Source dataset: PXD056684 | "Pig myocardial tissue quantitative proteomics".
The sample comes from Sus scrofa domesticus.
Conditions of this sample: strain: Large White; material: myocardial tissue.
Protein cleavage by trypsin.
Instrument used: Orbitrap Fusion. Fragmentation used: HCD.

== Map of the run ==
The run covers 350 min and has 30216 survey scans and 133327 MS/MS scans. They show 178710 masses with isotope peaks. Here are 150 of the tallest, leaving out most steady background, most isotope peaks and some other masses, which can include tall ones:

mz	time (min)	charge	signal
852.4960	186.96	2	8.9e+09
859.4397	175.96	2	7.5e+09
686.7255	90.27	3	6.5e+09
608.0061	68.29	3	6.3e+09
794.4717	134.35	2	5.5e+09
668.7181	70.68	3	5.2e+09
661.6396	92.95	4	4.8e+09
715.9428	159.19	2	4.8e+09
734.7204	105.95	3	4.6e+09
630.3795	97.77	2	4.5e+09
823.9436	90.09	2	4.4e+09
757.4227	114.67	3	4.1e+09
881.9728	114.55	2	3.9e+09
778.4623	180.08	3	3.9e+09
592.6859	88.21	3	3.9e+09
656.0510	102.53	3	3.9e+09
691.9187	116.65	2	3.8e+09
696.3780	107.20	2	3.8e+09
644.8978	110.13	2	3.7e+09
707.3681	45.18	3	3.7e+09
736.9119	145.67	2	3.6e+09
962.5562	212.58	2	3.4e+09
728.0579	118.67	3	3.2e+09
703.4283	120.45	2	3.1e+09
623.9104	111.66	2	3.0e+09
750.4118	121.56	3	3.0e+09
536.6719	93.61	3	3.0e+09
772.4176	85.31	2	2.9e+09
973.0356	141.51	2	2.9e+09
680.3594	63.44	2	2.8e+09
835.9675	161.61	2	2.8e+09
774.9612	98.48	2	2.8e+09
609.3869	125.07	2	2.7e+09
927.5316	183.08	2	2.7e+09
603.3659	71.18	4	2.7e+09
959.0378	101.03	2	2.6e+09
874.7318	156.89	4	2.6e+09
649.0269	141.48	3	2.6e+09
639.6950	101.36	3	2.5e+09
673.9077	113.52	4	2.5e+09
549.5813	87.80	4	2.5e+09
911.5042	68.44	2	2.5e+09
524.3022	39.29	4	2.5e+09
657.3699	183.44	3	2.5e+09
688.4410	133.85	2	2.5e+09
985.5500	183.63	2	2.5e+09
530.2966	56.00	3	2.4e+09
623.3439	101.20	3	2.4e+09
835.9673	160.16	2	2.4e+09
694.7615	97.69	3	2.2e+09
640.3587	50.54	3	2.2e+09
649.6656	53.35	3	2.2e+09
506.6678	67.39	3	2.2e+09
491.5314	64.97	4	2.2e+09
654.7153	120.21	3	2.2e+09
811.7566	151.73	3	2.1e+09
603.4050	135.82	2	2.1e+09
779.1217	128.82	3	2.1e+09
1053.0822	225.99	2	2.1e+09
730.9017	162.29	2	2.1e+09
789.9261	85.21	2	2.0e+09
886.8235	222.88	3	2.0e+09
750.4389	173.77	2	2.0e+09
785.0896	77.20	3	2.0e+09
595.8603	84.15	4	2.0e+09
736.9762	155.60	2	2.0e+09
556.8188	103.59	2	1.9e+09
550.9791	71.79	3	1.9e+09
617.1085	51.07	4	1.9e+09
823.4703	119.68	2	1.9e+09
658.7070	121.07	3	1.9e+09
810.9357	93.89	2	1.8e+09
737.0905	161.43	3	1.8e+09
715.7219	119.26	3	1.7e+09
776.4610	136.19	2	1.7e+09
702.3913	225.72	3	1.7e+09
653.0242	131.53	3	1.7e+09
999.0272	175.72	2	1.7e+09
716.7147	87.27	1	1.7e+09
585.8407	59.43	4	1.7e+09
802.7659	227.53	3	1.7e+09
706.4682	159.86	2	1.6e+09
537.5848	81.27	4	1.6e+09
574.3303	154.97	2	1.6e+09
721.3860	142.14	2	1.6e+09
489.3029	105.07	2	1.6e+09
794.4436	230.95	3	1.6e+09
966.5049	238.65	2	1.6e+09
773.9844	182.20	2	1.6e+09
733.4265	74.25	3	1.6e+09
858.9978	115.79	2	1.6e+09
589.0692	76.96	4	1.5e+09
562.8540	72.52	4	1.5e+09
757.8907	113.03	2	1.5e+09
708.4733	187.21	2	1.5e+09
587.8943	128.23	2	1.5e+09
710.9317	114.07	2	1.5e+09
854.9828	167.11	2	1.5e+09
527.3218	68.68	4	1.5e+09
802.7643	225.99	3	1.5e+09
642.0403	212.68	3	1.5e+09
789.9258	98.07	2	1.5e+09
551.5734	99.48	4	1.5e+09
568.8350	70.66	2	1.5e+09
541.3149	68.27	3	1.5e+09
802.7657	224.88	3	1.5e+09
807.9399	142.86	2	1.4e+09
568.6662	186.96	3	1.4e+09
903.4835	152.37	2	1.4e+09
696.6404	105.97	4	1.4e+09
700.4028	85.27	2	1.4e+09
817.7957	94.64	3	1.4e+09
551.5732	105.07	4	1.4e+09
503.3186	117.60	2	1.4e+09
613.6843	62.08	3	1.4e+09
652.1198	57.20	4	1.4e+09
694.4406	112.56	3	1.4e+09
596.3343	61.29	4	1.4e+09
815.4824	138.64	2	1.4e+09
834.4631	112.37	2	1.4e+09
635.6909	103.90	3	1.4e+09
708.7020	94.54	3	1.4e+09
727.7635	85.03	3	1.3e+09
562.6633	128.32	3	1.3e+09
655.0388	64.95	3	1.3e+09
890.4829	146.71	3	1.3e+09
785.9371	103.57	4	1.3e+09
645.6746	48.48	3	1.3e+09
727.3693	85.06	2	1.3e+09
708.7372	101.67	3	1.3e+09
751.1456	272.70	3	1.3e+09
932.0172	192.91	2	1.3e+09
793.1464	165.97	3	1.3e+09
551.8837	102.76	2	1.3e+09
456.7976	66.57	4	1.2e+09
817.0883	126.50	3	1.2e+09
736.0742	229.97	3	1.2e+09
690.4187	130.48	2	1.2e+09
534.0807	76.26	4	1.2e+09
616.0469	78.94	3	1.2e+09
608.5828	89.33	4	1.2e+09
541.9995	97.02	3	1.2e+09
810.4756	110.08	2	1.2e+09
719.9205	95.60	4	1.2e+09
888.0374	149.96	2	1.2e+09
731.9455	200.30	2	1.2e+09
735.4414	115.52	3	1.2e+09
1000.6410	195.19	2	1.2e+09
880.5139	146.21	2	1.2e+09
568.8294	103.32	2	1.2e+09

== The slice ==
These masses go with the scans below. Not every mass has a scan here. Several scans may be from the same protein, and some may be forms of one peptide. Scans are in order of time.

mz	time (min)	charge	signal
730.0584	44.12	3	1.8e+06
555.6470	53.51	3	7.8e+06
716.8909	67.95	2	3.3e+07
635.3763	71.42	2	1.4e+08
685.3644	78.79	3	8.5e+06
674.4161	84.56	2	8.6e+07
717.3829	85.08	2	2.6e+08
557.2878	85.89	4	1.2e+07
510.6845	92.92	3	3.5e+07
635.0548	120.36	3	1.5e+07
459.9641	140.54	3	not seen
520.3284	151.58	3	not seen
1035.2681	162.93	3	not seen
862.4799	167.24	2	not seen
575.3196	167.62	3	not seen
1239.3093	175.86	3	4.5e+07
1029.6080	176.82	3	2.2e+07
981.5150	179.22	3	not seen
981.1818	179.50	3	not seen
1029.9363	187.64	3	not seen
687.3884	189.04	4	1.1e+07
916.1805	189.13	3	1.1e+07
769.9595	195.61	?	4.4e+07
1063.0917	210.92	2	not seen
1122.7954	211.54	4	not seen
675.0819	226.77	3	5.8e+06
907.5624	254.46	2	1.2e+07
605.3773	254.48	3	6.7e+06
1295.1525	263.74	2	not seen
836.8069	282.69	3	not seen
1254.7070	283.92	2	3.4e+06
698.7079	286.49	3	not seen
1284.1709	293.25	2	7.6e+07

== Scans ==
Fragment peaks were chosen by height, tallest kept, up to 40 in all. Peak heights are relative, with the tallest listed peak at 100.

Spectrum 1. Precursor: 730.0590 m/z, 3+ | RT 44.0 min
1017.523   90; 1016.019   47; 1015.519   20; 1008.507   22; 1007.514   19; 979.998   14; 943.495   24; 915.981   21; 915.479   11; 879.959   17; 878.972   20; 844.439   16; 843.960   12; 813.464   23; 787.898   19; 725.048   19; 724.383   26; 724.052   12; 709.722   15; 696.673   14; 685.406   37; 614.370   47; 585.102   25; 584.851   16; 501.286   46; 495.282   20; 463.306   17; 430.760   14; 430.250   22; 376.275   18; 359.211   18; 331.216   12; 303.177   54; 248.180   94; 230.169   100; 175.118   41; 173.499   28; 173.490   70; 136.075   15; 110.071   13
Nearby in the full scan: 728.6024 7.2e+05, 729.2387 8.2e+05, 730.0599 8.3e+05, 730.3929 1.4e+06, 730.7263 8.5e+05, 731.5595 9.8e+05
Rank 1: [+229.1629]-EAALAQQEEEK[+229.1629]AEQR (confidence 99%)
Annotated peaks: 230.169 intact tag, 303.177 y(2), 614.370 b(4), 501.286 b(3), 175.118 y(1), 685.406 b(5), 724.383 p-NH3+++, 943.495 b(13)++, 813.464 b(6), 430.250 b(2), 915.981 y(14)++ M+1, 495.282 y(6)++, 878.972 b(12)++, 1007.514 b(14)++, 787.898 y(11)++, 359.211 b(1), 879.959 y(13)++, 844.439 y(12)++, 430.760 y(5)++, 724.052 p-H2O+++, 331.216 a(1), 915.479 y(14)++

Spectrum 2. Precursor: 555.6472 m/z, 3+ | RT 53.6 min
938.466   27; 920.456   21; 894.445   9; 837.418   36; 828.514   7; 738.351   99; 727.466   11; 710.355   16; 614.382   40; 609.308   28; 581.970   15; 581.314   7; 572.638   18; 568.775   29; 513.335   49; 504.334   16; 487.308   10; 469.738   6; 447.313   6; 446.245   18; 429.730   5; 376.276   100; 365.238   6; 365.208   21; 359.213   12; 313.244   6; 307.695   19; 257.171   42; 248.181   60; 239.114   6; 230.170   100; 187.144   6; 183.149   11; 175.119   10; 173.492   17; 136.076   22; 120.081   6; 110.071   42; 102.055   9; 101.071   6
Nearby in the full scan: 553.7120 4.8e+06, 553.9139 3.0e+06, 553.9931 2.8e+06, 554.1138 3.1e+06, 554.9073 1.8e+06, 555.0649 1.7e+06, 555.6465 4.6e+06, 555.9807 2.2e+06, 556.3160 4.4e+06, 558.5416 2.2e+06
Rank 1: [+229.1629]-ESYEVTLTHK[+229.1629] (confidence 99%)
Annotated peaks: 230.170 intact tag, 376.276 y(1), 738.351 b(4), 513.335 y(2), 110.071 imm. H, 257.171 y(2)++, 614.382 y(3), 837.418 b(5), 609.308 b(3), 938.466 b(6), 136.076 imm. Y, 920.456 b(6)-H2O, 307.695 y(3)++, 446.245 b(2), 710.355 a(4), 359.213 b(1), 727.466 y(4), 102.055 imm. E, 581.314 a(3), 828.514 y(5), 239.114 internal TH

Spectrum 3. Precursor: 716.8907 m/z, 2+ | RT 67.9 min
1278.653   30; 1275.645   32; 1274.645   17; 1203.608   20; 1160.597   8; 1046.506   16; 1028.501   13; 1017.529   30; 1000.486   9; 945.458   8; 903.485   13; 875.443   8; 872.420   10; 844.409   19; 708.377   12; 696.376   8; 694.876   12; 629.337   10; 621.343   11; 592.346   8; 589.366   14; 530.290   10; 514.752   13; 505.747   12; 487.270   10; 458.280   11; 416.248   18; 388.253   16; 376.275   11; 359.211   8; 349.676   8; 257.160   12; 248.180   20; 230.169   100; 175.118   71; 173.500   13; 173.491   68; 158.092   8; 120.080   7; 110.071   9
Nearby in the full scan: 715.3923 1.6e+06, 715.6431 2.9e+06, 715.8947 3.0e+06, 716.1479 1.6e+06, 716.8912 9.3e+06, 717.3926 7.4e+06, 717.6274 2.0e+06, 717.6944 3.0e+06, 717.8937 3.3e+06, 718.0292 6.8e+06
Rank 1: [+229.1629]-WNGQETTLVR (confidence 99%)
Annotated peaks: 230.169 intact tag, 175.118 y(1), 1017.529 y(9), 844.409 b(5), 416.248 b(1), 1046.506 b(7), 388.253 a(1), 589.366 y(5), 903.485 y(8), 1028.501 b(7)-H2O, 708.377 p-NH3++, 257.160 y(2)-NH3, 530.290 b(2), 945.458 b(6), 158.092 y(1)-NH3

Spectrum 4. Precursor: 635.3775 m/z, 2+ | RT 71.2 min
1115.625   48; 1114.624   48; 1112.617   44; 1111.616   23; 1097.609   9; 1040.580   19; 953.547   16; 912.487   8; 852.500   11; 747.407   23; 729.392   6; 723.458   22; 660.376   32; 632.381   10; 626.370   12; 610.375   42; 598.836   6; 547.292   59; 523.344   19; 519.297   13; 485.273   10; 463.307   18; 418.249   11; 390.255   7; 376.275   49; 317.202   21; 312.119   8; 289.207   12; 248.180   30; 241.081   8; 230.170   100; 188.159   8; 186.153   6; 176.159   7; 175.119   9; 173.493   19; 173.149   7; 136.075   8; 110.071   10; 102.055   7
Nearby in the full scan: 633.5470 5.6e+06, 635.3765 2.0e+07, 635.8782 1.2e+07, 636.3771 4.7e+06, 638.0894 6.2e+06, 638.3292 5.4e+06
Rank 1: [+229.1629]-STEISFK[+229.1629] (confidence 99%)
Annotated peaks: 230.170 intact tag, 547.292 b(3), 376.275 y(1), 610.375 y(3), 660.376 b(4), 747.407 b(5), 723.458 y(4), 317.202 b(1), 523.344 y(2), 953.547 y(6), 519.297 a(3), 626.370 p-H2O++, 289.207 a(1), 852.500 y(5), 418.249 b(2), 632.381 a(4), 102.055 imm. E, 390.255 a(2), 729.392 b(5)-H2O

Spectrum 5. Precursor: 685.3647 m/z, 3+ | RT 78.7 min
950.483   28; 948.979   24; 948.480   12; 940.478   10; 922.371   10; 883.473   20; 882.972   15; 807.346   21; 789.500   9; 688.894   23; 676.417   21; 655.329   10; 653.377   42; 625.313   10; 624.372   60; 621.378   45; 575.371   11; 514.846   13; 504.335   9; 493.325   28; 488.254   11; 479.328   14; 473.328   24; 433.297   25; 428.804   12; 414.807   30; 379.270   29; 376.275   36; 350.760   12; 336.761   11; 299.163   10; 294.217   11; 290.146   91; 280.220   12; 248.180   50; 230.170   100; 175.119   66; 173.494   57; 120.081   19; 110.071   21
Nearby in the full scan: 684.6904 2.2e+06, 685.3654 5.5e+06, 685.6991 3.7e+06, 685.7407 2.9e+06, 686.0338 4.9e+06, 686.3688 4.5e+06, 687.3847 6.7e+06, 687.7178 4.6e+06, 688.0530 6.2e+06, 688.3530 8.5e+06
Rank 1: [+229.1629]-K[+229.1629]LGVEFDETTADDR (confidence 99%)
Annotated peaks: 230.170 intact tag, 290.146 y(2), 175.119 y(1), 624.372 b(7)++, 379.270 b(3)++, 493.325 b(5)++, 688.894 b(8)++, 807.346 y(7), 883.473 b(12)++ M+1, 120.081 imm. F, 882.972 b(12)++, 428.804 b(4)++, 350.760 b(2)++, 294.217 b(1)++, 922.371 y(8), 940.478 b(13)++

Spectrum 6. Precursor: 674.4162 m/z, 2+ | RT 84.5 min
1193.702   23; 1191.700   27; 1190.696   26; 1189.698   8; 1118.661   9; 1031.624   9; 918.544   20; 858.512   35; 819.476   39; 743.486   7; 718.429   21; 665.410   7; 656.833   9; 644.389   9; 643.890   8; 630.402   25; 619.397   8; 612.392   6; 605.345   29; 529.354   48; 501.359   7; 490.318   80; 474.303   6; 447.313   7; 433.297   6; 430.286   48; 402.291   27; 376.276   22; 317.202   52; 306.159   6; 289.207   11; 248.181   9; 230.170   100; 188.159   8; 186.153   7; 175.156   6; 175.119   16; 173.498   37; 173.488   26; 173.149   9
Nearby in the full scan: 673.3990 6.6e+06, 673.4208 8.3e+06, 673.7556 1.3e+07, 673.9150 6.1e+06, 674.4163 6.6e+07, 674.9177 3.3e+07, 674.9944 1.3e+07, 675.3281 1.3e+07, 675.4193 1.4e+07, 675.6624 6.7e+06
Rank 1: [+229.1629]-SIVTLDGGK[+229.1629] (confidence 99%)
Annotated peaks: 230.170 intact tag, 490.318 y(3), 317.202 b(1), 430.286 b(2), 529.354 b(3), 819.476 y(6), 858.512 b(6), 605.345 y(4), 402.291 a(2), 630.402 b(4), 376.276 y(1), 718.429 y(5), 918.544 y(7), 289.207 a(1), 1031.624 y(8), 743.486 b(5), 501.359 a(3), 665.410 p-H2O++, 433.297 y(2), 612.392 b(4)-H2O

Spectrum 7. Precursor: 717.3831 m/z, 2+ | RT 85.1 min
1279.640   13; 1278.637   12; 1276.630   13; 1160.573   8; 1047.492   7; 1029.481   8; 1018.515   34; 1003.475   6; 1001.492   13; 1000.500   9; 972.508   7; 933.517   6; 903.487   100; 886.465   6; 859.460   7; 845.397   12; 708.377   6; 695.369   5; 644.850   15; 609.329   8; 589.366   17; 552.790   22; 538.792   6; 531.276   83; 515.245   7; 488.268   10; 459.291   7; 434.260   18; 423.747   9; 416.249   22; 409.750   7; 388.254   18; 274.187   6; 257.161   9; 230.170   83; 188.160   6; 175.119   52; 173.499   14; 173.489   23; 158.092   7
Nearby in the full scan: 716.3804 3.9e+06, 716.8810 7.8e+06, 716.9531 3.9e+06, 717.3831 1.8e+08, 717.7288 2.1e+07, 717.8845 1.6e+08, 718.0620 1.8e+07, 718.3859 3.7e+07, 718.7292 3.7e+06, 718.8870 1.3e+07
Against scan 3, the neutral mass is about 0.98 Da heavier. Shared peaks include that scan's b(1), y(1), y(5) and y(8). Moved by the same mass: that scan's b(2) to 531.276, b(5) to 845.397, b(7) to 1047.492, y(9) to 1018.515.
Rank 1: [+229.1629]-WN[+0.9840]GQETTLVR (confidence 99%)
Annotated peaks: 903.487 y(8), 230.170 intact tag, 531.276 b(2), 175.119 y(1), 1018.515 y(9), 416.249 b(1), 388.254 a(1), 589.366 y(5), 1001.492 y(9)-NH3, 845.397 b(5), 1000.500 y(9)-H2O, 257.161 y(2)-NH3, 1029.481 b(7)-H2O, 1160.573 b(8), 1047.492 b(7), 158.092 y(1)-NH3, 274.187 y(2), 708.377 p-H2O++, 886.465 y(8)-NH3

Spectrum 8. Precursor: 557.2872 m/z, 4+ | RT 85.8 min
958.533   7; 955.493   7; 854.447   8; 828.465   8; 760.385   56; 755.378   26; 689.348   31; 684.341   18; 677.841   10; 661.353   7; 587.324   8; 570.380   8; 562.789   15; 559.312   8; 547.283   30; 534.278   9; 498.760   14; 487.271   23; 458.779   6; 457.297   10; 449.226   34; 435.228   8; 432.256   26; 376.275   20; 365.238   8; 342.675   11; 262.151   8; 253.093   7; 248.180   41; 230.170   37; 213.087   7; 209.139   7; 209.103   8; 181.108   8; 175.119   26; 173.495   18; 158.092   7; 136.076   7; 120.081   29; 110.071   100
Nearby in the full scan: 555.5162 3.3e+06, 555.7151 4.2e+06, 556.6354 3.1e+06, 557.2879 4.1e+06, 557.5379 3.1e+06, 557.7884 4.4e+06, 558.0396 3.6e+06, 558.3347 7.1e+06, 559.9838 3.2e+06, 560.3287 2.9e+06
Rank 1: [+229.1629]-AADAMAHVAGFTVAHDVSAR (confidence 99%)
Annotated peaks: 110.071 imm. H, 760.385 b(6), 230.170 intact tag, 449.226 b(7)++, 689.348 b(5), 547.283 y(5), 120.081 imm. F, 432.256 y(4), 175.119 y(1), 755.378 y(7), 487.271 b(3), 684.341 y(6), 562.789 b(10)++, 498.760 b(8)++, 342.675 y(6)++, 677.841 b(12)-H2O++, 534.278 b(9)++, 209.103 internal AH, 854.447 y(8), 181.108 internal AH-CO, 955.493 y(9), 158.092 y(1)-NH3, 253.093 internal HD, 661.353 a(5)

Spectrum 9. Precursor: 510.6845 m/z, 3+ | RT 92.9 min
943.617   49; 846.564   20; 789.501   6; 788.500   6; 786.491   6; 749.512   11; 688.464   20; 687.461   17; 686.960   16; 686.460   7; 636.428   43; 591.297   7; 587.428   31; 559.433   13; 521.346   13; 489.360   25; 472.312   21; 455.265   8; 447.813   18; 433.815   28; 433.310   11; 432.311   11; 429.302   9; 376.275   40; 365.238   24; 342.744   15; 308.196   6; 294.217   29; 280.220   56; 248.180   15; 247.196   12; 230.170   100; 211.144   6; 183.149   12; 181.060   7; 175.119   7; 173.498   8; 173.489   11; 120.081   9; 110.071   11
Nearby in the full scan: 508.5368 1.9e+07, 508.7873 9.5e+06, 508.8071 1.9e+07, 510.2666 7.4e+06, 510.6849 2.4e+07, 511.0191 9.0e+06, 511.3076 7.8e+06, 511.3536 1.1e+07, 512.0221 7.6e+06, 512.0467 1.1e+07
Rank 1: [+229.1629]-K[+229.1629]PPIFLK[+229.1629] (confidence 85%) / [+229.1629]-K[+229.1629]PPLFLK[+229.1629] (confidence 15%)
Annotated peaks, taking the likeliest candidate: 230.170 intact tag, 943.617 y(6), 636.428 y(3), 376.275 y(1), 587.428 b(1), 294.217 b(1)++, 489.360 y(2), 472.312 y(6)++, 846.564 y(5), 447.813 b(4)++, 342.744 b(2)++, 521.346 b(5)++, 559.433 a(1), 183.149 internal PI-CO, 749.512 y(4), 120.081 imm. F, 455.265 internal PPIF, 211.144 internal PI, 308.196 internal PPI

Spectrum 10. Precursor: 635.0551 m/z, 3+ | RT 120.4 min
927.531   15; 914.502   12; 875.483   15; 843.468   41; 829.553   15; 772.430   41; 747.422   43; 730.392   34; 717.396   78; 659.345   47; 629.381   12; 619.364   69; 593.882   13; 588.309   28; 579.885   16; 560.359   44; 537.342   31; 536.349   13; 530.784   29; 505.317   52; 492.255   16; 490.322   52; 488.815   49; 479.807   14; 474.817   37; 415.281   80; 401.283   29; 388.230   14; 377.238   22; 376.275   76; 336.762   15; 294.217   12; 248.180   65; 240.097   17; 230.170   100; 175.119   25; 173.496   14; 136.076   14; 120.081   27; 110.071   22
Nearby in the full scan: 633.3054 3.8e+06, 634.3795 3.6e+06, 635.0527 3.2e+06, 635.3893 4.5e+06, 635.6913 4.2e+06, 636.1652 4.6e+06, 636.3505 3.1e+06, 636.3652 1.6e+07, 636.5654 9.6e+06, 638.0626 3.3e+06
Rank 1: [+229.1629]-K[+229.1629]IEFPLPDEK[+229.1629] (confidence 99%)
Annotated peaks: 230.170 intact tag, 415.281 b(3)++, 717.396 y(4), 376.275 y(1), 505.317 y(2), 488.815 b(4)++, 537.342 b(5)++, 120.081 imm. F, 829.553 b(3), 927.531 y(6), 479.807 b(4)-H2O++, 593.882 b(6)++, 294.217 b(1)++, 629.381 p-NH3+++
Probable co-eluting peptide: [+229.1629]-FLEQQNAALAAEVNR, 3+, precursor 635.01. Ions: 175.119 y(1), 388.230 y(3), 490.322 b(2), 588.309 y(5), 619.364 b(3), 659.345 y(6), 747.422 b(4), 772.430 y(7), 843.468 y(8), 875.483 b(5), 914.502 y(9)

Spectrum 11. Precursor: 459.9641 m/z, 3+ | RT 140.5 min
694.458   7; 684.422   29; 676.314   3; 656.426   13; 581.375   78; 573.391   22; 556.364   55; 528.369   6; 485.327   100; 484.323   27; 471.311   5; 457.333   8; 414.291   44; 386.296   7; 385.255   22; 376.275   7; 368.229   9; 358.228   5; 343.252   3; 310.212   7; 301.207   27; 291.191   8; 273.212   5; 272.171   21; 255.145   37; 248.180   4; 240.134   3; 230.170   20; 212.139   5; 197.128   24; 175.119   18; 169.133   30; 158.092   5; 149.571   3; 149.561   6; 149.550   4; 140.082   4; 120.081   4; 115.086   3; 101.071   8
Rank 1: [+229.1629]-ALAAQLPVLPR (confidence 99%)
Annotated peaks: 485.327 b(3), 581.375 y(5), 556.364 b(4), 414.291 b(2), 255.145 y(2)-NH3, 169.133 internal PV-CO, 684.422 b(5), 301.207 b(1), 484.323 y(4), 197.128 internal PV, 385.255 y(3), 272.171 y(2), 230.170 intact tag, 175.119 y(1), 656.426 a(5), 368.229 y(3)-NH3, 291.191 y(5)++, 457.333 a(3), 101.071 imm. Q, 310.212 internal LPV, 694.458 y(6), 386.296 a(2), 528.369 a(4), 158.092 y(1)-NH3, 273.212 a(1)

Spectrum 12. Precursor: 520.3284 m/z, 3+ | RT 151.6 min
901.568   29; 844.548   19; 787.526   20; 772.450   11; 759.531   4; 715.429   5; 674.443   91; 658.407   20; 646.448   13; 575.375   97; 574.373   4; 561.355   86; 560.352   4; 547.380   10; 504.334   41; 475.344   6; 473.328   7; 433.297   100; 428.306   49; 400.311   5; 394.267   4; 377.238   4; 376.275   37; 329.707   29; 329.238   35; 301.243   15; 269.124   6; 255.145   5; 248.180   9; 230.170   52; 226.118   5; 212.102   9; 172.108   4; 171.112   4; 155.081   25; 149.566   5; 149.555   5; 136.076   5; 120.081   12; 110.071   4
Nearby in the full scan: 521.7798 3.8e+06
Rank 1: [+229.1629]-VVFVLGGPGAGK[+229.1629] (confidence 99%)
Annotated peaks: 433.297 y(2), 575.375 b(3), 674.443 b(4), 561.355 y(4), 230.170 intact tag, 428.306 b(2), 504.334 y(3), 376.275 y(1), 329.238 b(1), 901.568 b(7), 329.707 y(5)++, 155.081 internal GP, 658.407 y(5), 787.526 b(5), 844.548 b(6), 301.243 a(1), 646.448 a(4), 120.081 imm. F, 772.450 y(7), 547.380 a(3), 212.102 internal GGP, 269.124 internal GGPG, 400.311 a(2), 226.118 internal PGA, 715.429 y(6), 171.112 internal LG, 759.531 a(5)

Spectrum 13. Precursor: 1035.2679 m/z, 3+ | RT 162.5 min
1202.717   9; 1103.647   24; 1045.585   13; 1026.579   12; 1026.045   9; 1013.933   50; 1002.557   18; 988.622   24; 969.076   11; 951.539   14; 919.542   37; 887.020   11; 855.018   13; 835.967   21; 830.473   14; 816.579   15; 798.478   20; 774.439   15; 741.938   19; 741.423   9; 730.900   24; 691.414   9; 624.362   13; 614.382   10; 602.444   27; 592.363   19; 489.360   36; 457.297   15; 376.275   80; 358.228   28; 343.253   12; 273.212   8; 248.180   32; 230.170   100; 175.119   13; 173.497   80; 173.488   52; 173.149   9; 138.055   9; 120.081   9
Rank 1: [+229.1629]-QVANM[+15.9949]TK[+229.1629]PTTIIEVN[+0.9840]GDTIIIK[+229.1629] (confidence 98%)
Annotated peaks: 230.170 intact tag, 376.275 y(1), 1013.933 p-CH4SO+++, 489.360 y(2), 358.228 b(1), 602.444 y(3), 988.622 y(7), 1103.647 y(8), 457.297 b(2), 816.579 y(5), 951.539 b(13)++, 830.473 b(11)++, 624.362 b(7)++, 887.020 b(12)++, 1202.717 y(9)

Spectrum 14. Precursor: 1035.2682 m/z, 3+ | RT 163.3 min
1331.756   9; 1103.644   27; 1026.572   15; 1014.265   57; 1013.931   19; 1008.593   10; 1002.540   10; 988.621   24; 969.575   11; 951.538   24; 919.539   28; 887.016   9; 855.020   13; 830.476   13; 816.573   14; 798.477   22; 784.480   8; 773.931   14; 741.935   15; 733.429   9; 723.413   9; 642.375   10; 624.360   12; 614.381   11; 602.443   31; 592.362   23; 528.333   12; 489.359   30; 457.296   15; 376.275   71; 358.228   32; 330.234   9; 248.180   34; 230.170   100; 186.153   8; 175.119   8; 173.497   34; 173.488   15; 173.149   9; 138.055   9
Same precursor as scan 13. Recurring here: that scan's b(12)++, b(13)++, y(1), y(2), y(3), y(5), y(7) and y(8).
Rank 1: [+229.1629]-QVANM[+15.9949]TK[+229.1629]PTTIIEVN[+0.9840]GDTIIIK[+229.1629] (confidence 98%)
Annotated peaks: 230.170 intact tag, 376.275 y(1), 1014.265 p-CH4SO+++ M+1, 358.228 b(1), 602.443 y(3), 489.359 y(2), 1103.644 y(8), 951.538 b(13)++, 988.621 y(7), 1013.931 p-CH4SO+++, 457.296 b(2), 773.931 b(10)++, 816.573 y(5), 830.476 b(11)++, 528.333 b(3), 624.360 b(7)++, 614.381 a(4), 642.375 b(4), 330.234 a(1), 887.016 b(12)++, 1331.756 y(10), 723.413 b(9)++

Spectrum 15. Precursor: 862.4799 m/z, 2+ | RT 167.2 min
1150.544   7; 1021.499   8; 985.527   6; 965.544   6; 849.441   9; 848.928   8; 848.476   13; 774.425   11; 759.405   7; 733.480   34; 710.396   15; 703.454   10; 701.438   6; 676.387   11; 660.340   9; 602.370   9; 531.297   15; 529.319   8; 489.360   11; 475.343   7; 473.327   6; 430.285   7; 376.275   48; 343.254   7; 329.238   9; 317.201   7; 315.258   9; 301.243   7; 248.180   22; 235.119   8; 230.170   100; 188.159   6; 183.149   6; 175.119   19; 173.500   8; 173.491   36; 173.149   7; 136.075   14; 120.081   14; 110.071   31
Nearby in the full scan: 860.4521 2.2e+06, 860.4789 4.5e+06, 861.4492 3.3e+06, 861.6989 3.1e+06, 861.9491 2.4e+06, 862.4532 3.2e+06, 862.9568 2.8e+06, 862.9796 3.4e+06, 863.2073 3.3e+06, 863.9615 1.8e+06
Rank 1: [+229.1629]-SVDEVFDEVVK[+229.1629] (confidence 99%)
Annotated peaks: 230.170 intact tag, 376.275 y(1), 531.297 b(3), 120.081 imm. F, 703.454 y(4), 660.340 b(4), 1021.499 b(7), 759.405 b(5), 475.343 y(2), 317.201 b(1), 1150.544 b(8), 965.544 y(6)

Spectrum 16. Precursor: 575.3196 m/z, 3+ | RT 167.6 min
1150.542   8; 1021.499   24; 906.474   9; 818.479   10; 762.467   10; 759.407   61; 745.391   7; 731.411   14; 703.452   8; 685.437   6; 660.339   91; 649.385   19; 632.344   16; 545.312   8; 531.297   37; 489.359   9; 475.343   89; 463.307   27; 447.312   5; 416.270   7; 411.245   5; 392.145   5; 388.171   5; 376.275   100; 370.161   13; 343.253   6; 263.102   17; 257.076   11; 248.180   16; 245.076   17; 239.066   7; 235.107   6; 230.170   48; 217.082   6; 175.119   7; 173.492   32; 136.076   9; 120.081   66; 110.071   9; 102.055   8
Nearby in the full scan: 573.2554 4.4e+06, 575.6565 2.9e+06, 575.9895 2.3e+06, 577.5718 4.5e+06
Same neutral mass as scan 15, in a different charge state and at about the same time. Shared peaks include scan 15's b(3), b(4), b(5), b(7), b(8), y(1), y(2) and y(4).
Rank 1: [+229.1629]-SVDEVFDEVVK[+229.1629] (confidence 99%)
Annotated peaks: 376.275 y(1), 660.339 b(4), 475.343 y(2), 120.081 imm. F, 759.407 b(5), 230.170 intact tag, 531.297 b(3), 1021.499 b(7), 263.102 internal FD, 245.076 internal DE, 632.344 a(4), 731.411 a(5), 818.479 y(5), 906.474 b(6), 102.055 imm. E, 1150.542 b(8), 703.452 y(4), 416.270 b(2), 685.437 y(4)-H2O, 235.107 internal FD-CO, 217.082 internal DE-CO, 392.145 internal FDE

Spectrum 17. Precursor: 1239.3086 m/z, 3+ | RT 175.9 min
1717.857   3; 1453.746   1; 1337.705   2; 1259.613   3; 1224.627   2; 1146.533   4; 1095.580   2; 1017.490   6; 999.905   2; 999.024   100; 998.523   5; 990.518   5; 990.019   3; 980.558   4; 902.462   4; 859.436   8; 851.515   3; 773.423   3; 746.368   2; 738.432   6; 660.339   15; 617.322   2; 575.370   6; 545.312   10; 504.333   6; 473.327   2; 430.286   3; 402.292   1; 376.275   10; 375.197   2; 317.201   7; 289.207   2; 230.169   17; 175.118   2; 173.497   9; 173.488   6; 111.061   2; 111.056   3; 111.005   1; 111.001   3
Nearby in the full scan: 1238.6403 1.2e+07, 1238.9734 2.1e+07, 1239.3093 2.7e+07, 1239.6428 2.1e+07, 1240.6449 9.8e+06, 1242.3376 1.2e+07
Rank 1: no peptide assigned

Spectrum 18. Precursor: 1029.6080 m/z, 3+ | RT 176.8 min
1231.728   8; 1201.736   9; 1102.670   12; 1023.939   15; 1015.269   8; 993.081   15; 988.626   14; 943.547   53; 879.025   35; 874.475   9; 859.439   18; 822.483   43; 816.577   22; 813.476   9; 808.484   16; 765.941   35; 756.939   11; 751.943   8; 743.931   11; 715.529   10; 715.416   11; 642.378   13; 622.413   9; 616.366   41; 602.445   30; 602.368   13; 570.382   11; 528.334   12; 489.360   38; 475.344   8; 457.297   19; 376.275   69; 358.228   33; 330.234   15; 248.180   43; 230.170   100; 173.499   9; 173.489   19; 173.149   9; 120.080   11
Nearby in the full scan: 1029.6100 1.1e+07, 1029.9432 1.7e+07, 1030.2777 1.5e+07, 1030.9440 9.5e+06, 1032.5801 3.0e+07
Relative to scan 13, the neutral mass is about 16.98 Da lighter. The peaks in common include scan 13's b(1), b(2), y(1), y(2), y(3), y(5) and y(7).
Rank 1: [+229.1629]-QVANMTK[+229.1629]PTTIIEVNGDTIIIK[+229.1629] (confidence 99%)
Annotated peaks: 230.170 intact tag, 376.275 y(1), 943.547 b(13)++, 822.483 b(11)++, 616.366 b(7)++, 489.360 y(2), 765.941 b(10)++, 879.025 b(12)++, 358.228 b(1), 602.445 y(3), 816.577 y(5), 457.297 b(2), 330.234 a(1), 993.081 b(14)++, 1023.939 p-NH3+++, 988.626 y(7), 642.378 b(4), 528.334 b(3), 1102.670 y(8), 715.416 b(9)++, 756.939 b(10)-H2O++, 715.529 y(4), 813.476 b(11)-H2O++, 874.475 b(6), 1201.736 y(9), 1231.728 b(7)

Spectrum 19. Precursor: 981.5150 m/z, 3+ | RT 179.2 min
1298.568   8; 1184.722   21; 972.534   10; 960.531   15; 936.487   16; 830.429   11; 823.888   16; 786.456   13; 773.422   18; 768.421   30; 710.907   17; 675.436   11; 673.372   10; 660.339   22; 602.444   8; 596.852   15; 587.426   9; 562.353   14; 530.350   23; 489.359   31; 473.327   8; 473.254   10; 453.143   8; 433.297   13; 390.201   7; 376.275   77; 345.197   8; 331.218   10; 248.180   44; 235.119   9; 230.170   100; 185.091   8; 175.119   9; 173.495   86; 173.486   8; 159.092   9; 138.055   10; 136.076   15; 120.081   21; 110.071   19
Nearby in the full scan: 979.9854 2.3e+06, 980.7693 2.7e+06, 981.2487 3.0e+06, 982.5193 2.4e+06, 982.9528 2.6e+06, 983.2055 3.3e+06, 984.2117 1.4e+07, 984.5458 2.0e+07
Rank 1: [+229.1629]-TVDDIYC[+57.0215]DSPPHQPVAIELWK[+229.1629] at M+1 (confidence 90%)
Annotated peaks: 230.170 intact tag, 376.275 y(1), 660.339 b(4), 1184.722 y(8), 110.071 imm. H, 773.422 b(5), 936.487 b(6), 136.076 imm. Y, 562.353 y(2), 675.436 y(3), 331.218 b(1), 159.092 imm. W, 1298.568 b(9)

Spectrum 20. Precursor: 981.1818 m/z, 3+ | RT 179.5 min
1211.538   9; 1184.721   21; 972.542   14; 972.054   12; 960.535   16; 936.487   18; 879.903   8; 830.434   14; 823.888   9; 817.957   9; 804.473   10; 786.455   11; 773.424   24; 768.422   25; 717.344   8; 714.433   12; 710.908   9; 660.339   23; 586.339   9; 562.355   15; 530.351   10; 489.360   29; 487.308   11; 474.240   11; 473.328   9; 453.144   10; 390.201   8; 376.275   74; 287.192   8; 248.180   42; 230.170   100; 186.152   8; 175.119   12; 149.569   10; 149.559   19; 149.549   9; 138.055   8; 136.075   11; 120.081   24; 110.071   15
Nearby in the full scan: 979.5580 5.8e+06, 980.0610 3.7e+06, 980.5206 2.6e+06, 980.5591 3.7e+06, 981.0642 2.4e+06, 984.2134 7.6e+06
Rank 1: [+229.1629]-TVDDIYC[+57.0215]DSPPHQPVAIELWK[+229.1629] (confidence 90%)
Annotated peaks: 230.170 intact tag, 376.275 y(1), 773.424 b(5), 660.339 b(4), 1184.721 y(8), 936.487 b(6), 110.071 imm. H, 562.355 y(2), 136.075 imm. Y, 804.473 y(4), 1211.538 b(8)

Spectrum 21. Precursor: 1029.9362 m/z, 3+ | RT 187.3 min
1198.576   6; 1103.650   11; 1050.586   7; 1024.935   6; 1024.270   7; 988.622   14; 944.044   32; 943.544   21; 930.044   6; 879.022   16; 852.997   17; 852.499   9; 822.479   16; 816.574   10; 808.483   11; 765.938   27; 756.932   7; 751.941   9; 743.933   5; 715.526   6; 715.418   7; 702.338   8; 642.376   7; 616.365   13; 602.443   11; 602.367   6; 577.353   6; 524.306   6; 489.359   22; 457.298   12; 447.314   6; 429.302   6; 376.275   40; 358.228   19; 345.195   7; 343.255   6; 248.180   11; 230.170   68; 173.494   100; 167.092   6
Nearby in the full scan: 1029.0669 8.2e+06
Relative to scan 18, this peptide measures about 0.98 Da heavier. The peaks in common include scan 18's b(12)++, b(13)++, y(1), y(2), y(3), y(4), y(5) and y(7). Moved by the same mass: scan 18's y(8) to 1103.650.
Rank 1: [+229.1629]-QVANMTK[+229.1629]PTTIIEVN[+0.9840]GDTIIIK[+229.1629] (confidence 99%)
Annotated peaks: 230.170 intact tag, 376.275 y(1), 944.044 b(13)++ M+1, 765.938 b(10)++, 489.359 y(2), 943.544 b(13)++, 358.228 b(1), 822.479 b(11)++, 879.022 b(12)++, 988.622 y(7), 616.365 b(7)++, 457.298 b(2), 602.443 y(3), 1103.650 y(8), 816.574 y(5), 715.418 b(9)++, 1050.586 b(15)++, 642.376 b(4), 756.932 b(10)-H2O++, 429.302 a(2), 715.526 y(4)

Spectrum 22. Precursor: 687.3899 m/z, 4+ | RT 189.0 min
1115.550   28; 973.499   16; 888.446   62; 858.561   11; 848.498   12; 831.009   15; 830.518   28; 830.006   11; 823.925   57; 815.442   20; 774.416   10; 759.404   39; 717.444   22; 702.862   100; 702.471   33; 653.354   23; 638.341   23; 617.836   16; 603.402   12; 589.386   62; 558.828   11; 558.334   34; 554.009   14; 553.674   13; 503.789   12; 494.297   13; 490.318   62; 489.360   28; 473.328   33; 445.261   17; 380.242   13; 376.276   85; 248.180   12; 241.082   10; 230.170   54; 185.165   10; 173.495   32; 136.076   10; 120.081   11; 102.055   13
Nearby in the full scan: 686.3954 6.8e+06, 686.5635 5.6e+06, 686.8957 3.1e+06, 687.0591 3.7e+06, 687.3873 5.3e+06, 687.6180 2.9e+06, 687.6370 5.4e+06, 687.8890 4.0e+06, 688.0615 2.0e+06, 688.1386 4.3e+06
Rank 1: [+229.1629]-K[+229.1629]GDEVQC[+57.0215]EIEELGVIVNK[+229.1629] (confidence 99%)
Annotated peaks: 702.862 b(8)++, 376.276 y(1), 888.446 b(11)++, 589.386 y(3), 490.318 y(2), 823.925 b(10)++, 230.170 intact tag, 759.404 b(9)++, 702.471 y(4), 638.341 b(7)++, 973.499 b(13)++, 380.242 b(3)++, 494.297 b(5)++, 102.055 imm. E, 858.561 y(6)
Probable co-eluting peptide: [+229.1629]-NTLQEANDILNNLK[+229.1629], 3+, precursor 686.73. Ions: 445.261 b(2), 489.360 y(2), 603.402 y(3), 717.444 y(4), 815.442 b(5), 1115.550 b(8)

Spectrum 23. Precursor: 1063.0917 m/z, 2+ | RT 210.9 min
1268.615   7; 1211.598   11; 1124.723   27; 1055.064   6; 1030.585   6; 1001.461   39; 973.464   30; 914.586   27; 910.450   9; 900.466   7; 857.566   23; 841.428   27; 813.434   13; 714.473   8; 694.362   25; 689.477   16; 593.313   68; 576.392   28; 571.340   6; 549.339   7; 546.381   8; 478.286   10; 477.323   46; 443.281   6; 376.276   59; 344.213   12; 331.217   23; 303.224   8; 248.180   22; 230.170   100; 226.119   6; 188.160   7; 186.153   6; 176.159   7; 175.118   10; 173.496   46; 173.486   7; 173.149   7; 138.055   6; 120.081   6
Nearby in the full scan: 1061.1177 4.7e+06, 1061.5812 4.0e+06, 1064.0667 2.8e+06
Rank 1: [+229.1629]-TFDTFC[+57.0215]PLGPALVTK[+229.1629] (confidence 99%)
Annotated peaks: 230.170 intact tag, 593.313 b(3), 376.276 y(1), 477.323 y(2), 1001.461 b(6), 973.464 a(6), 576.392 y(3), 841.428 b(5), 914.586 y(7), 1124.723 y(9), 694.362 b(4), 857.566 y(6), 331.217 b(1), 689.477 y(4), 813.434 a(5), 1211.598 b(8), 478.286 b(2), 303.224 a(1), 1268.615 b(9), 549.339 internal PLGPAL, 226.119 internal GPA, 120.081 imm. F

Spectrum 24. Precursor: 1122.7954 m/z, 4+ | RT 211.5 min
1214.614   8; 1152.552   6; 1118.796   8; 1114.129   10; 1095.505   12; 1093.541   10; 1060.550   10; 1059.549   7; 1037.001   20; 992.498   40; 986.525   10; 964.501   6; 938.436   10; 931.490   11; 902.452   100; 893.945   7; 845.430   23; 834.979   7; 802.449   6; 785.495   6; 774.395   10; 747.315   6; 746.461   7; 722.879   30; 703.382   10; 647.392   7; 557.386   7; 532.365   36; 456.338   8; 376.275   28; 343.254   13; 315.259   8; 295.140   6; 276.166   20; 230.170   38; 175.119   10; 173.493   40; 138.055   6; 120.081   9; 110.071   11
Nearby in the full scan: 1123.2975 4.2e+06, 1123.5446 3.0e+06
Rank 1: [+229.1629]-SNTGGQAFPQC[+57.0215]VFDHWQILPGDPFDNTSRPSQVVAETR (confidence 90%)
Annotated peaks: 902.452 y(16)++, 992.498 b(8), 230.170 intact tag, 722.879 y(13)++, 845.430 b(7), 276.166 y(2), 1037.001 y(19)++, 1095.505 b(17)++, 110.071 imm. H, 1093.541 y(20)++, 774.395 b(6), 938.436 b(15)++, 986.525 y(9), 175.119 y(1), 120.081 imm. F, 893.945 y(16)-NH3++, 964.501 a(8), 747.315 internal PQC[+57.0215]VFD

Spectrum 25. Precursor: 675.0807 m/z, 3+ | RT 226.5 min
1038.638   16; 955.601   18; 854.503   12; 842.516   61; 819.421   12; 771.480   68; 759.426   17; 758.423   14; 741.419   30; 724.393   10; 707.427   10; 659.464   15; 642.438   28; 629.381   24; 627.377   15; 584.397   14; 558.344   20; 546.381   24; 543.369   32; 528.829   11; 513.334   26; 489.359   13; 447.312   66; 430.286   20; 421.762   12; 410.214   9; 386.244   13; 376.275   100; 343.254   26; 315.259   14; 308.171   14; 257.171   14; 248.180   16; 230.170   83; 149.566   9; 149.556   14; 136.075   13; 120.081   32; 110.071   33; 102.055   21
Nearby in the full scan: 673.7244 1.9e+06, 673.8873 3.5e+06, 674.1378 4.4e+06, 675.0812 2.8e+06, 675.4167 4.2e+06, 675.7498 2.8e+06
Rank 1: [+229.1629]-ISIVEALTLLNNHK[+229.1629] (confidence 99%)
Annotated peaks: 376.275 y(1), 230.170 intact tag, 771.480 b(5), 842.516 b(6), 110.071 imm. H, 543.369 b(3), 741.419 y(4), 642.438 b(4), 343.254 b(1), 513.334 y(2), 102.055 imm. E, 430.286 b(2), 955.601 b(7), 1038.638 b(8)-H2O, 627.377 y(3), 257.171 y(2)++, 315.259 a(1), 854.503 y(5), 724.393 y(4)-NH3
Probable co-eluting peptide: [+229.1629]-ISQAEEEDQQLLGHLLLVAK[+229.1629], 4+, precursor 673.89. Ions: 447.312 y(2), 546.381 y(3), 558.344 b(3), 629.381 b(4), 659.464 y(4), 758.423 b(5)

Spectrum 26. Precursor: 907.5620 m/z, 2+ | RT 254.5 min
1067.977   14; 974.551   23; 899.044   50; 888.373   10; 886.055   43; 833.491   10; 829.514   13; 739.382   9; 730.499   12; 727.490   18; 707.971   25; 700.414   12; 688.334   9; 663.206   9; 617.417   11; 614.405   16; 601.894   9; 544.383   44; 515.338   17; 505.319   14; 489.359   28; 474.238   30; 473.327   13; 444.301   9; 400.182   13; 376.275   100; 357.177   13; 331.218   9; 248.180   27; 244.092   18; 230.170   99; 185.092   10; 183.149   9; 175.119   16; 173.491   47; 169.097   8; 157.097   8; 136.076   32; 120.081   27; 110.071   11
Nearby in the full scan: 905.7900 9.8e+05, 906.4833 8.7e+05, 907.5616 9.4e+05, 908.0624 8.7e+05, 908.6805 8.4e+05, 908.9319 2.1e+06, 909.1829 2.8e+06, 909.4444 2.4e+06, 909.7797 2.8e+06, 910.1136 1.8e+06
Rank 1: [+229.1629]-TIAVLLPC[+57.0215]LLDK[+229.1629] (confidence 99%)
Annotated peaks: 376.275 y(1), 230.170 intact tag, 899.044 p-NH3++, 974.551 y(6), 727.490 b(5), 515.338 b(3), 614.405 b(4), 444.301 b(2), 331.218 b(1)

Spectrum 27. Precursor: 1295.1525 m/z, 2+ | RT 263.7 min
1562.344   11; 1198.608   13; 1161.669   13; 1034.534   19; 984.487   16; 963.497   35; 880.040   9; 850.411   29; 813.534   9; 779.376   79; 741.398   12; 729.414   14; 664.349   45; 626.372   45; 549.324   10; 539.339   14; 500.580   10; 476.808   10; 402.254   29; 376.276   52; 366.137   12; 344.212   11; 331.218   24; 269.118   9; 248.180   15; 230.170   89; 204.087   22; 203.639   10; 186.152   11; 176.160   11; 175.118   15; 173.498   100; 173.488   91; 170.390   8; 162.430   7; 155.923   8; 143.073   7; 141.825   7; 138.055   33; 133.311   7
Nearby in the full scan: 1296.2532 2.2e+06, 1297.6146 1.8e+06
Rank 1: [+229.1629]-TAFDDAIAELDTLNEDSYK[+229.1629] (confidence 99%)
Annotated peaks: 230.170 intact tag, 779.376 b(5), 376.276 y(1), 664.349 b(4), 626.372 y(3), 963.497 b(7), 850.411 b(6), 402.254 b(2), 331.218 b(1), 1034.534 b(8), 984.487 y(6), 539.339 y(2), 1198.608 y(8), 741.398 y(4), 549.324 b(3)

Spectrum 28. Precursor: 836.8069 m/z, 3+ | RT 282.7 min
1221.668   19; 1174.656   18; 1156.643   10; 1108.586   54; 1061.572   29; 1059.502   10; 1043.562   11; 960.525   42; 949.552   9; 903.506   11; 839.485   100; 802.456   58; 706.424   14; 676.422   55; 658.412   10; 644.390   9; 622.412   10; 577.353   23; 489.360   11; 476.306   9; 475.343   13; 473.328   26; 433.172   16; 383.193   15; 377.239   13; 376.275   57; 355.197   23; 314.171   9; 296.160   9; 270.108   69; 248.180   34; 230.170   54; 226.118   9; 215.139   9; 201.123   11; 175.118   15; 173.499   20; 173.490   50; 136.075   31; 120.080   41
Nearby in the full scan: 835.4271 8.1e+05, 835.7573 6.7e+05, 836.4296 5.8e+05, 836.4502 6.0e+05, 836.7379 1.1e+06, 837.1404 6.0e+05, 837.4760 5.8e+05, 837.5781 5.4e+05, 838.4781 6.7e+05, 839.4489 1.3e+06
Rank 1: [+229.1629]-FVTVYPGDIILTGTPAGVGVFR (confidence 99%)
Annotated peaks: 839.485 b(5), 270.108 internal PGD, 802.456 y(8), 676.422 b(4), 1108.586 b(8), 230.170 intact tag, 960.525 y(10), 120.080 imm. F, 136.075 imm. Y, 1061.572 y(11), 577.353 b(3), 1221.668 b(9), 1174.656 y(12), 433.172 internal YPGD, 175.118 y(1), 383.193 internal PGDI, 377.239 b(1), 1043.562 y(11)-H2O, 201.123 internal VT, 903.506 y(9), 1156.643 y(12)-H2O, 658.412 b(4)-H2O, 476.306 b(2), 215.139 internal LT, 226.118 internal PAG

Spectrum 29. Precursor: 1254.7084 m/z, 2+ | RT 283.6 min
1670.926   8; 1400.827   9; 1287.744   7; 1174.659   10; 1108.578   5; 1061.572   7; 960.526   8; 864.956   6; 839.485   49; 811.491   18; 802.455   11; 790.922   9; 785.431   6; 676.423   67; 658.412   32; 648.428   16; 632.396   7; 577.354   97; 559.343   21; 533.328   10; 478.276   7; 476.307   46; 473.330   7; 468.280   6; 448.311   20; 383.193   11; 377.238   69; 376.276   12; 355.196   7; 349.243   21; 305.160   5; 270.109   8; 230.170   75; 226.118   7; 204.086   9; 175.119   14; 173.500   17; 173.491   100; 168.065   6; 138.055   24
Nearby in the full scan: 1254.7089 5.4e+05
The same neutral mass as scan 28, in a different charge state. Recurring here: scan 28's b(4), b(5), b(8), y(1), y(8), y(10), y(11) and y(12).
Rank 1: [+229.1629]-FVTVYPGDIILTGTPAGVGVFR (confidence 90%) / [+229.1629]-FVTVYPGDIILTGTPAVGGVFR (confidence 5%)
Annotated peaks, taking the likeliest candidate: 577.354 b(3), 230.170 intact tag, 377.238 b(1), 676.423 b(4), 839.485 b(5), 476.307 b(2), 658.412 b(4)-H2O, 349.243 a(1), 559.343 b(3)-H2O, 448.311 a(2), 811.491 a(5), 648.428 a(4), 175.119 y(1), 802.455 y(8), 383.193 internal PGDI, 1174.659 y(12), 1400.827 y(14), 270.109 internal PGD, 960.526 y(10), 1061.572 y(11), 1287.744 y(13), 226.118 internal PAG, 478.276 y(4), 785.431 y(8)-NH3, 1108.578 b(8), 305.160 y(2)-NH3

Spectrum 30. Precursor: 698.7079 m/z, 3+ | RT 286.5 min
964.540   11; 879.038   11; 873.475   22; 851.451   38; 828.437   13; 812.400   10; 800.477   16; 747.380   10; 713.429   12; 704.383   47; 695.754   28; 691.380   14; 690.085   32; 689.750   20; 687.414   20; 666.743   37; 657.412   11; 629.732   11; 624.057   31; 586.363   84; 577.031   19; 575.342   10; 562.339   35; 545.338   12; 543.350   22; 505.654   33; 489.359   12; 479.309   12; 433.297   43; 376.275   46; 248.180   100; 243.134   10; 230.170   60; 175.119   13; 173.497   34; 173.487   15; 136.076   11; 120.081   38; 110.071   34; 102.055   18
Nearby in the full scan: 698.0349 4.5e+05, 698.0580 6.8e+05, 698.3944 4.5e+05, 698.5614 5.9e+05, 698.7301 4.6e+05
Rank 1: [+229.1629]-TMLEFLEQGEAALSVAR (confidence 99%)
Annotated peaks: 230.170 intact tag, 704.383 b(4), 120.081 imm. F, 851.451 b(5), 873.475 y(9), 687.414 y(7), 102.055 imm. E, 175.119 y(1), 545.338 y(5), 964.540 b(6), 575.342 b(3)

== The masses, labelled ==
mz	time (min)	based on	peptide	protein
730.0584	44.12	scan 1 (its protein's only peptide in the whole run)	[+229.1629]-EAALAQQEEEK[+229.1629]AEQR	Spliceosome associated factor 3, U4/U6 recycling protein (A0A8D0TTQ9) (rests on one peptide)
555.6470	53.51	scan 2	[+229.1629]-ESYEVTLTHK[+229.1629]	OCIAD1
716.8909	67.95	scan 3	[+229.1629]-WNGQETTLVR	FABP3
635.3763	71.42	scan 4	[+229.1629]-STEISFK[+229.1629]	FABP3
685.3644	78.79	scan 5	[+229.1629]-K[+229.1629]LGVEFDETTADDR	FABP3
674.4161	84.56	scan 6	[+229.1629]-SIVTLDGGK[+229.1629]	FABP3
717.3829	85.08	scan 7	[+229.1629]-WN[+0.9840]GQETTLVR	FABP3
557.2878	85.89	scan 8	[+229.1629]-AADAMAHVAGFTVAHDVSAR	Fumarylacetoacetase-like C-terminal domain-containing protein (A0A8D0YUC4)
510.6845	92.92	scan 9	[+229.1629]-K[+229.1629]PPIFLK[+229.1629]	Fumarylacetoacetase-like C-terminal domain-containing protein (A0A8D0YUC4)
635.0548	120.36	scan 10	[+229.1629]-K[+229.1629]IEFPLPDEK[+229.1629]	PSMC1
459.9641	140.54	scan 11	[+229.1629]-ALAAQLPVLPR	Fumarylacetoacetase-like C-terminal domain-containing protein (A0A8D0YUC4)
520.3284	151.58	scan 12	[+229.1629]-VVFVLGGPGAGK[+229.1629]	CMPK1
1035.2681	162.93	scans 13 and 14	[+229.1629]-QVANM[+15.9949]TK[+229.1629]PTTIIEVN[+0.9840]GDTIIIK[+229.1629]	FABP3
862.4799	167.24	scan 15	[+229.1629]-SVDEVFDEVVK[+229.1629]	CMPK1
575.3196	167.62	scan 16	[+229.1629]-SVDEVFDEVVK[+229.1629]	CMPK1
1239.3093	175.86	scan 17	unknown	-
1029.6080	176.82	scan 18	[+229.1629]-QVANMTK[+229.1629]PTTIIEVNGDTIIIK[+229.1629]	FABP3
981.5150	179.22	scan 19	[+229.1629]-TVDDIYC[+57.0215]DSPPHQPVAIELWK[+229.1629] at M+1	NADH dehydrogenase (ubiquinone) complex I, assembly factor 6 (A0A4X1U0B8)
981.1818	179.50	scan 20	[+229.1629]-TVDDIYC[+57.0215]DSPPHQPVAIELWK[+229.1629]	NADH dehydrogenase (ubiquinone) complex I, assembly factor 6 (A0A4X1U0B8)
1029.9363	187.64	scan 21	[+229.1629]-QVANMTK[+229.1629]PTTIIEVN[+0.9840]GDTIIIK[+229.1629]	FABP3
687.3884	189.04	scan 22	[+229.1629]-K[+229.1629]GDEVQC[+57.0215]EIEELGVIVNK[+229.1629]	Fumarylacetoacetase-like C-terminal domain-containing protein (A0A8D0YUC4)
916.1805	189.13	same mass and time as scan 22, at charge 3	[+229.1629]-K[+229.1629]GDEVQC[+57.0215]EIEELGVIVNK[+229.1629]	Fumarylacetoacetase-like C-terminal domain-containing protein (A0A8D0YUC4)
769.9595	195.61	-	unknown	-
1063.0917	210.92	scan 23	[+229.1629]-TFDTFC[+57.0215]PLGPALVTK[+229.1629]	Fumarylacetoacetase-like C-terminal domain-containing protein (A0A8D0YUC4)
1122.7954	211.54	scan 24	[+229.1629]-SNTGGQAFPQC[+57.0215]VFDHWQILPGDPFDNTSRPSQVVAETR	Elongation factor 2 (A0A287AWI9)
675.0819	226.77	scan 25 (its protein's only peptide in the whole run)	[+229.1629]-ISIVEALTLLNNHK[+229.1629]	NDUFAF4 (rests on one peptide)
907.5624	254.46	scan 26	[+229.1629]-TIAVLLPC[+57.0215]LLDK[+229.1629]	Proteasome adapter and scaffold protein ECM29 (A0A0B8RVS2)
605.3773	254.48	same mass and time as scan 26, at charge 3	[+229.1629]-TIAVLLPC[+57.0215]LLDK[+229.1629]	Proteasome adapter and scaffold protein ECM29 (A0A0B8RVS2)
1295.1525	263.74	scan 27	[+229.1629]-TAFDDAIAELDTLNEDSYK[+229.1629]	YWHAG
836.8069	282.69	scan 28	[+229.1629]-FVTVYPGDIILTGTPAGVGVFR	Fumarylacetoacetase-like C-terminal domain-containing protein (A0A8D0YUC4)
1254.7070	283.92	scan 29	[+229.1629]-FVTVYPGDIILTGTPAGVGVFR	Fumarylacetoacetase-like C-terminal domain-containing protein (A0A8D0YUC4)
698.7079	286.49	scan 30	[+229.1629]-TMLEFLEQGEAALSVAR	Fumarylacetoacetase-like C-terminal domain-containing protein (A0A8D0YUC4)
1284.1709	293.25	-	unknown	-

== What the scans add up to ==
- Scans 3, 4, 5, 6, 7, 13, 14, 18 and 21: 5 peptides of Fatty acid-binding protein, heart (FABP3, O02772). These scans cover residues 32-53, 60-79, 83-91 and 98-107 of its 133 residues.
- Scans 8, 9, 11, 22, 23, 28, 29 and 30: 7 peptides of Fumarylacetoacetase-like C-terminal domain-containing protein (A0A8D0YUC4). These scans cover residues 64-80, 82-92, 192-211, 227-241 and 283-329 of its 331 residues.
- Scans 12, 15 and 16: 2 peptides of UMP-CMP kinase (CMPK1, Q29561). These scans cover residues 5-16 and 180-190 of its 196 residues.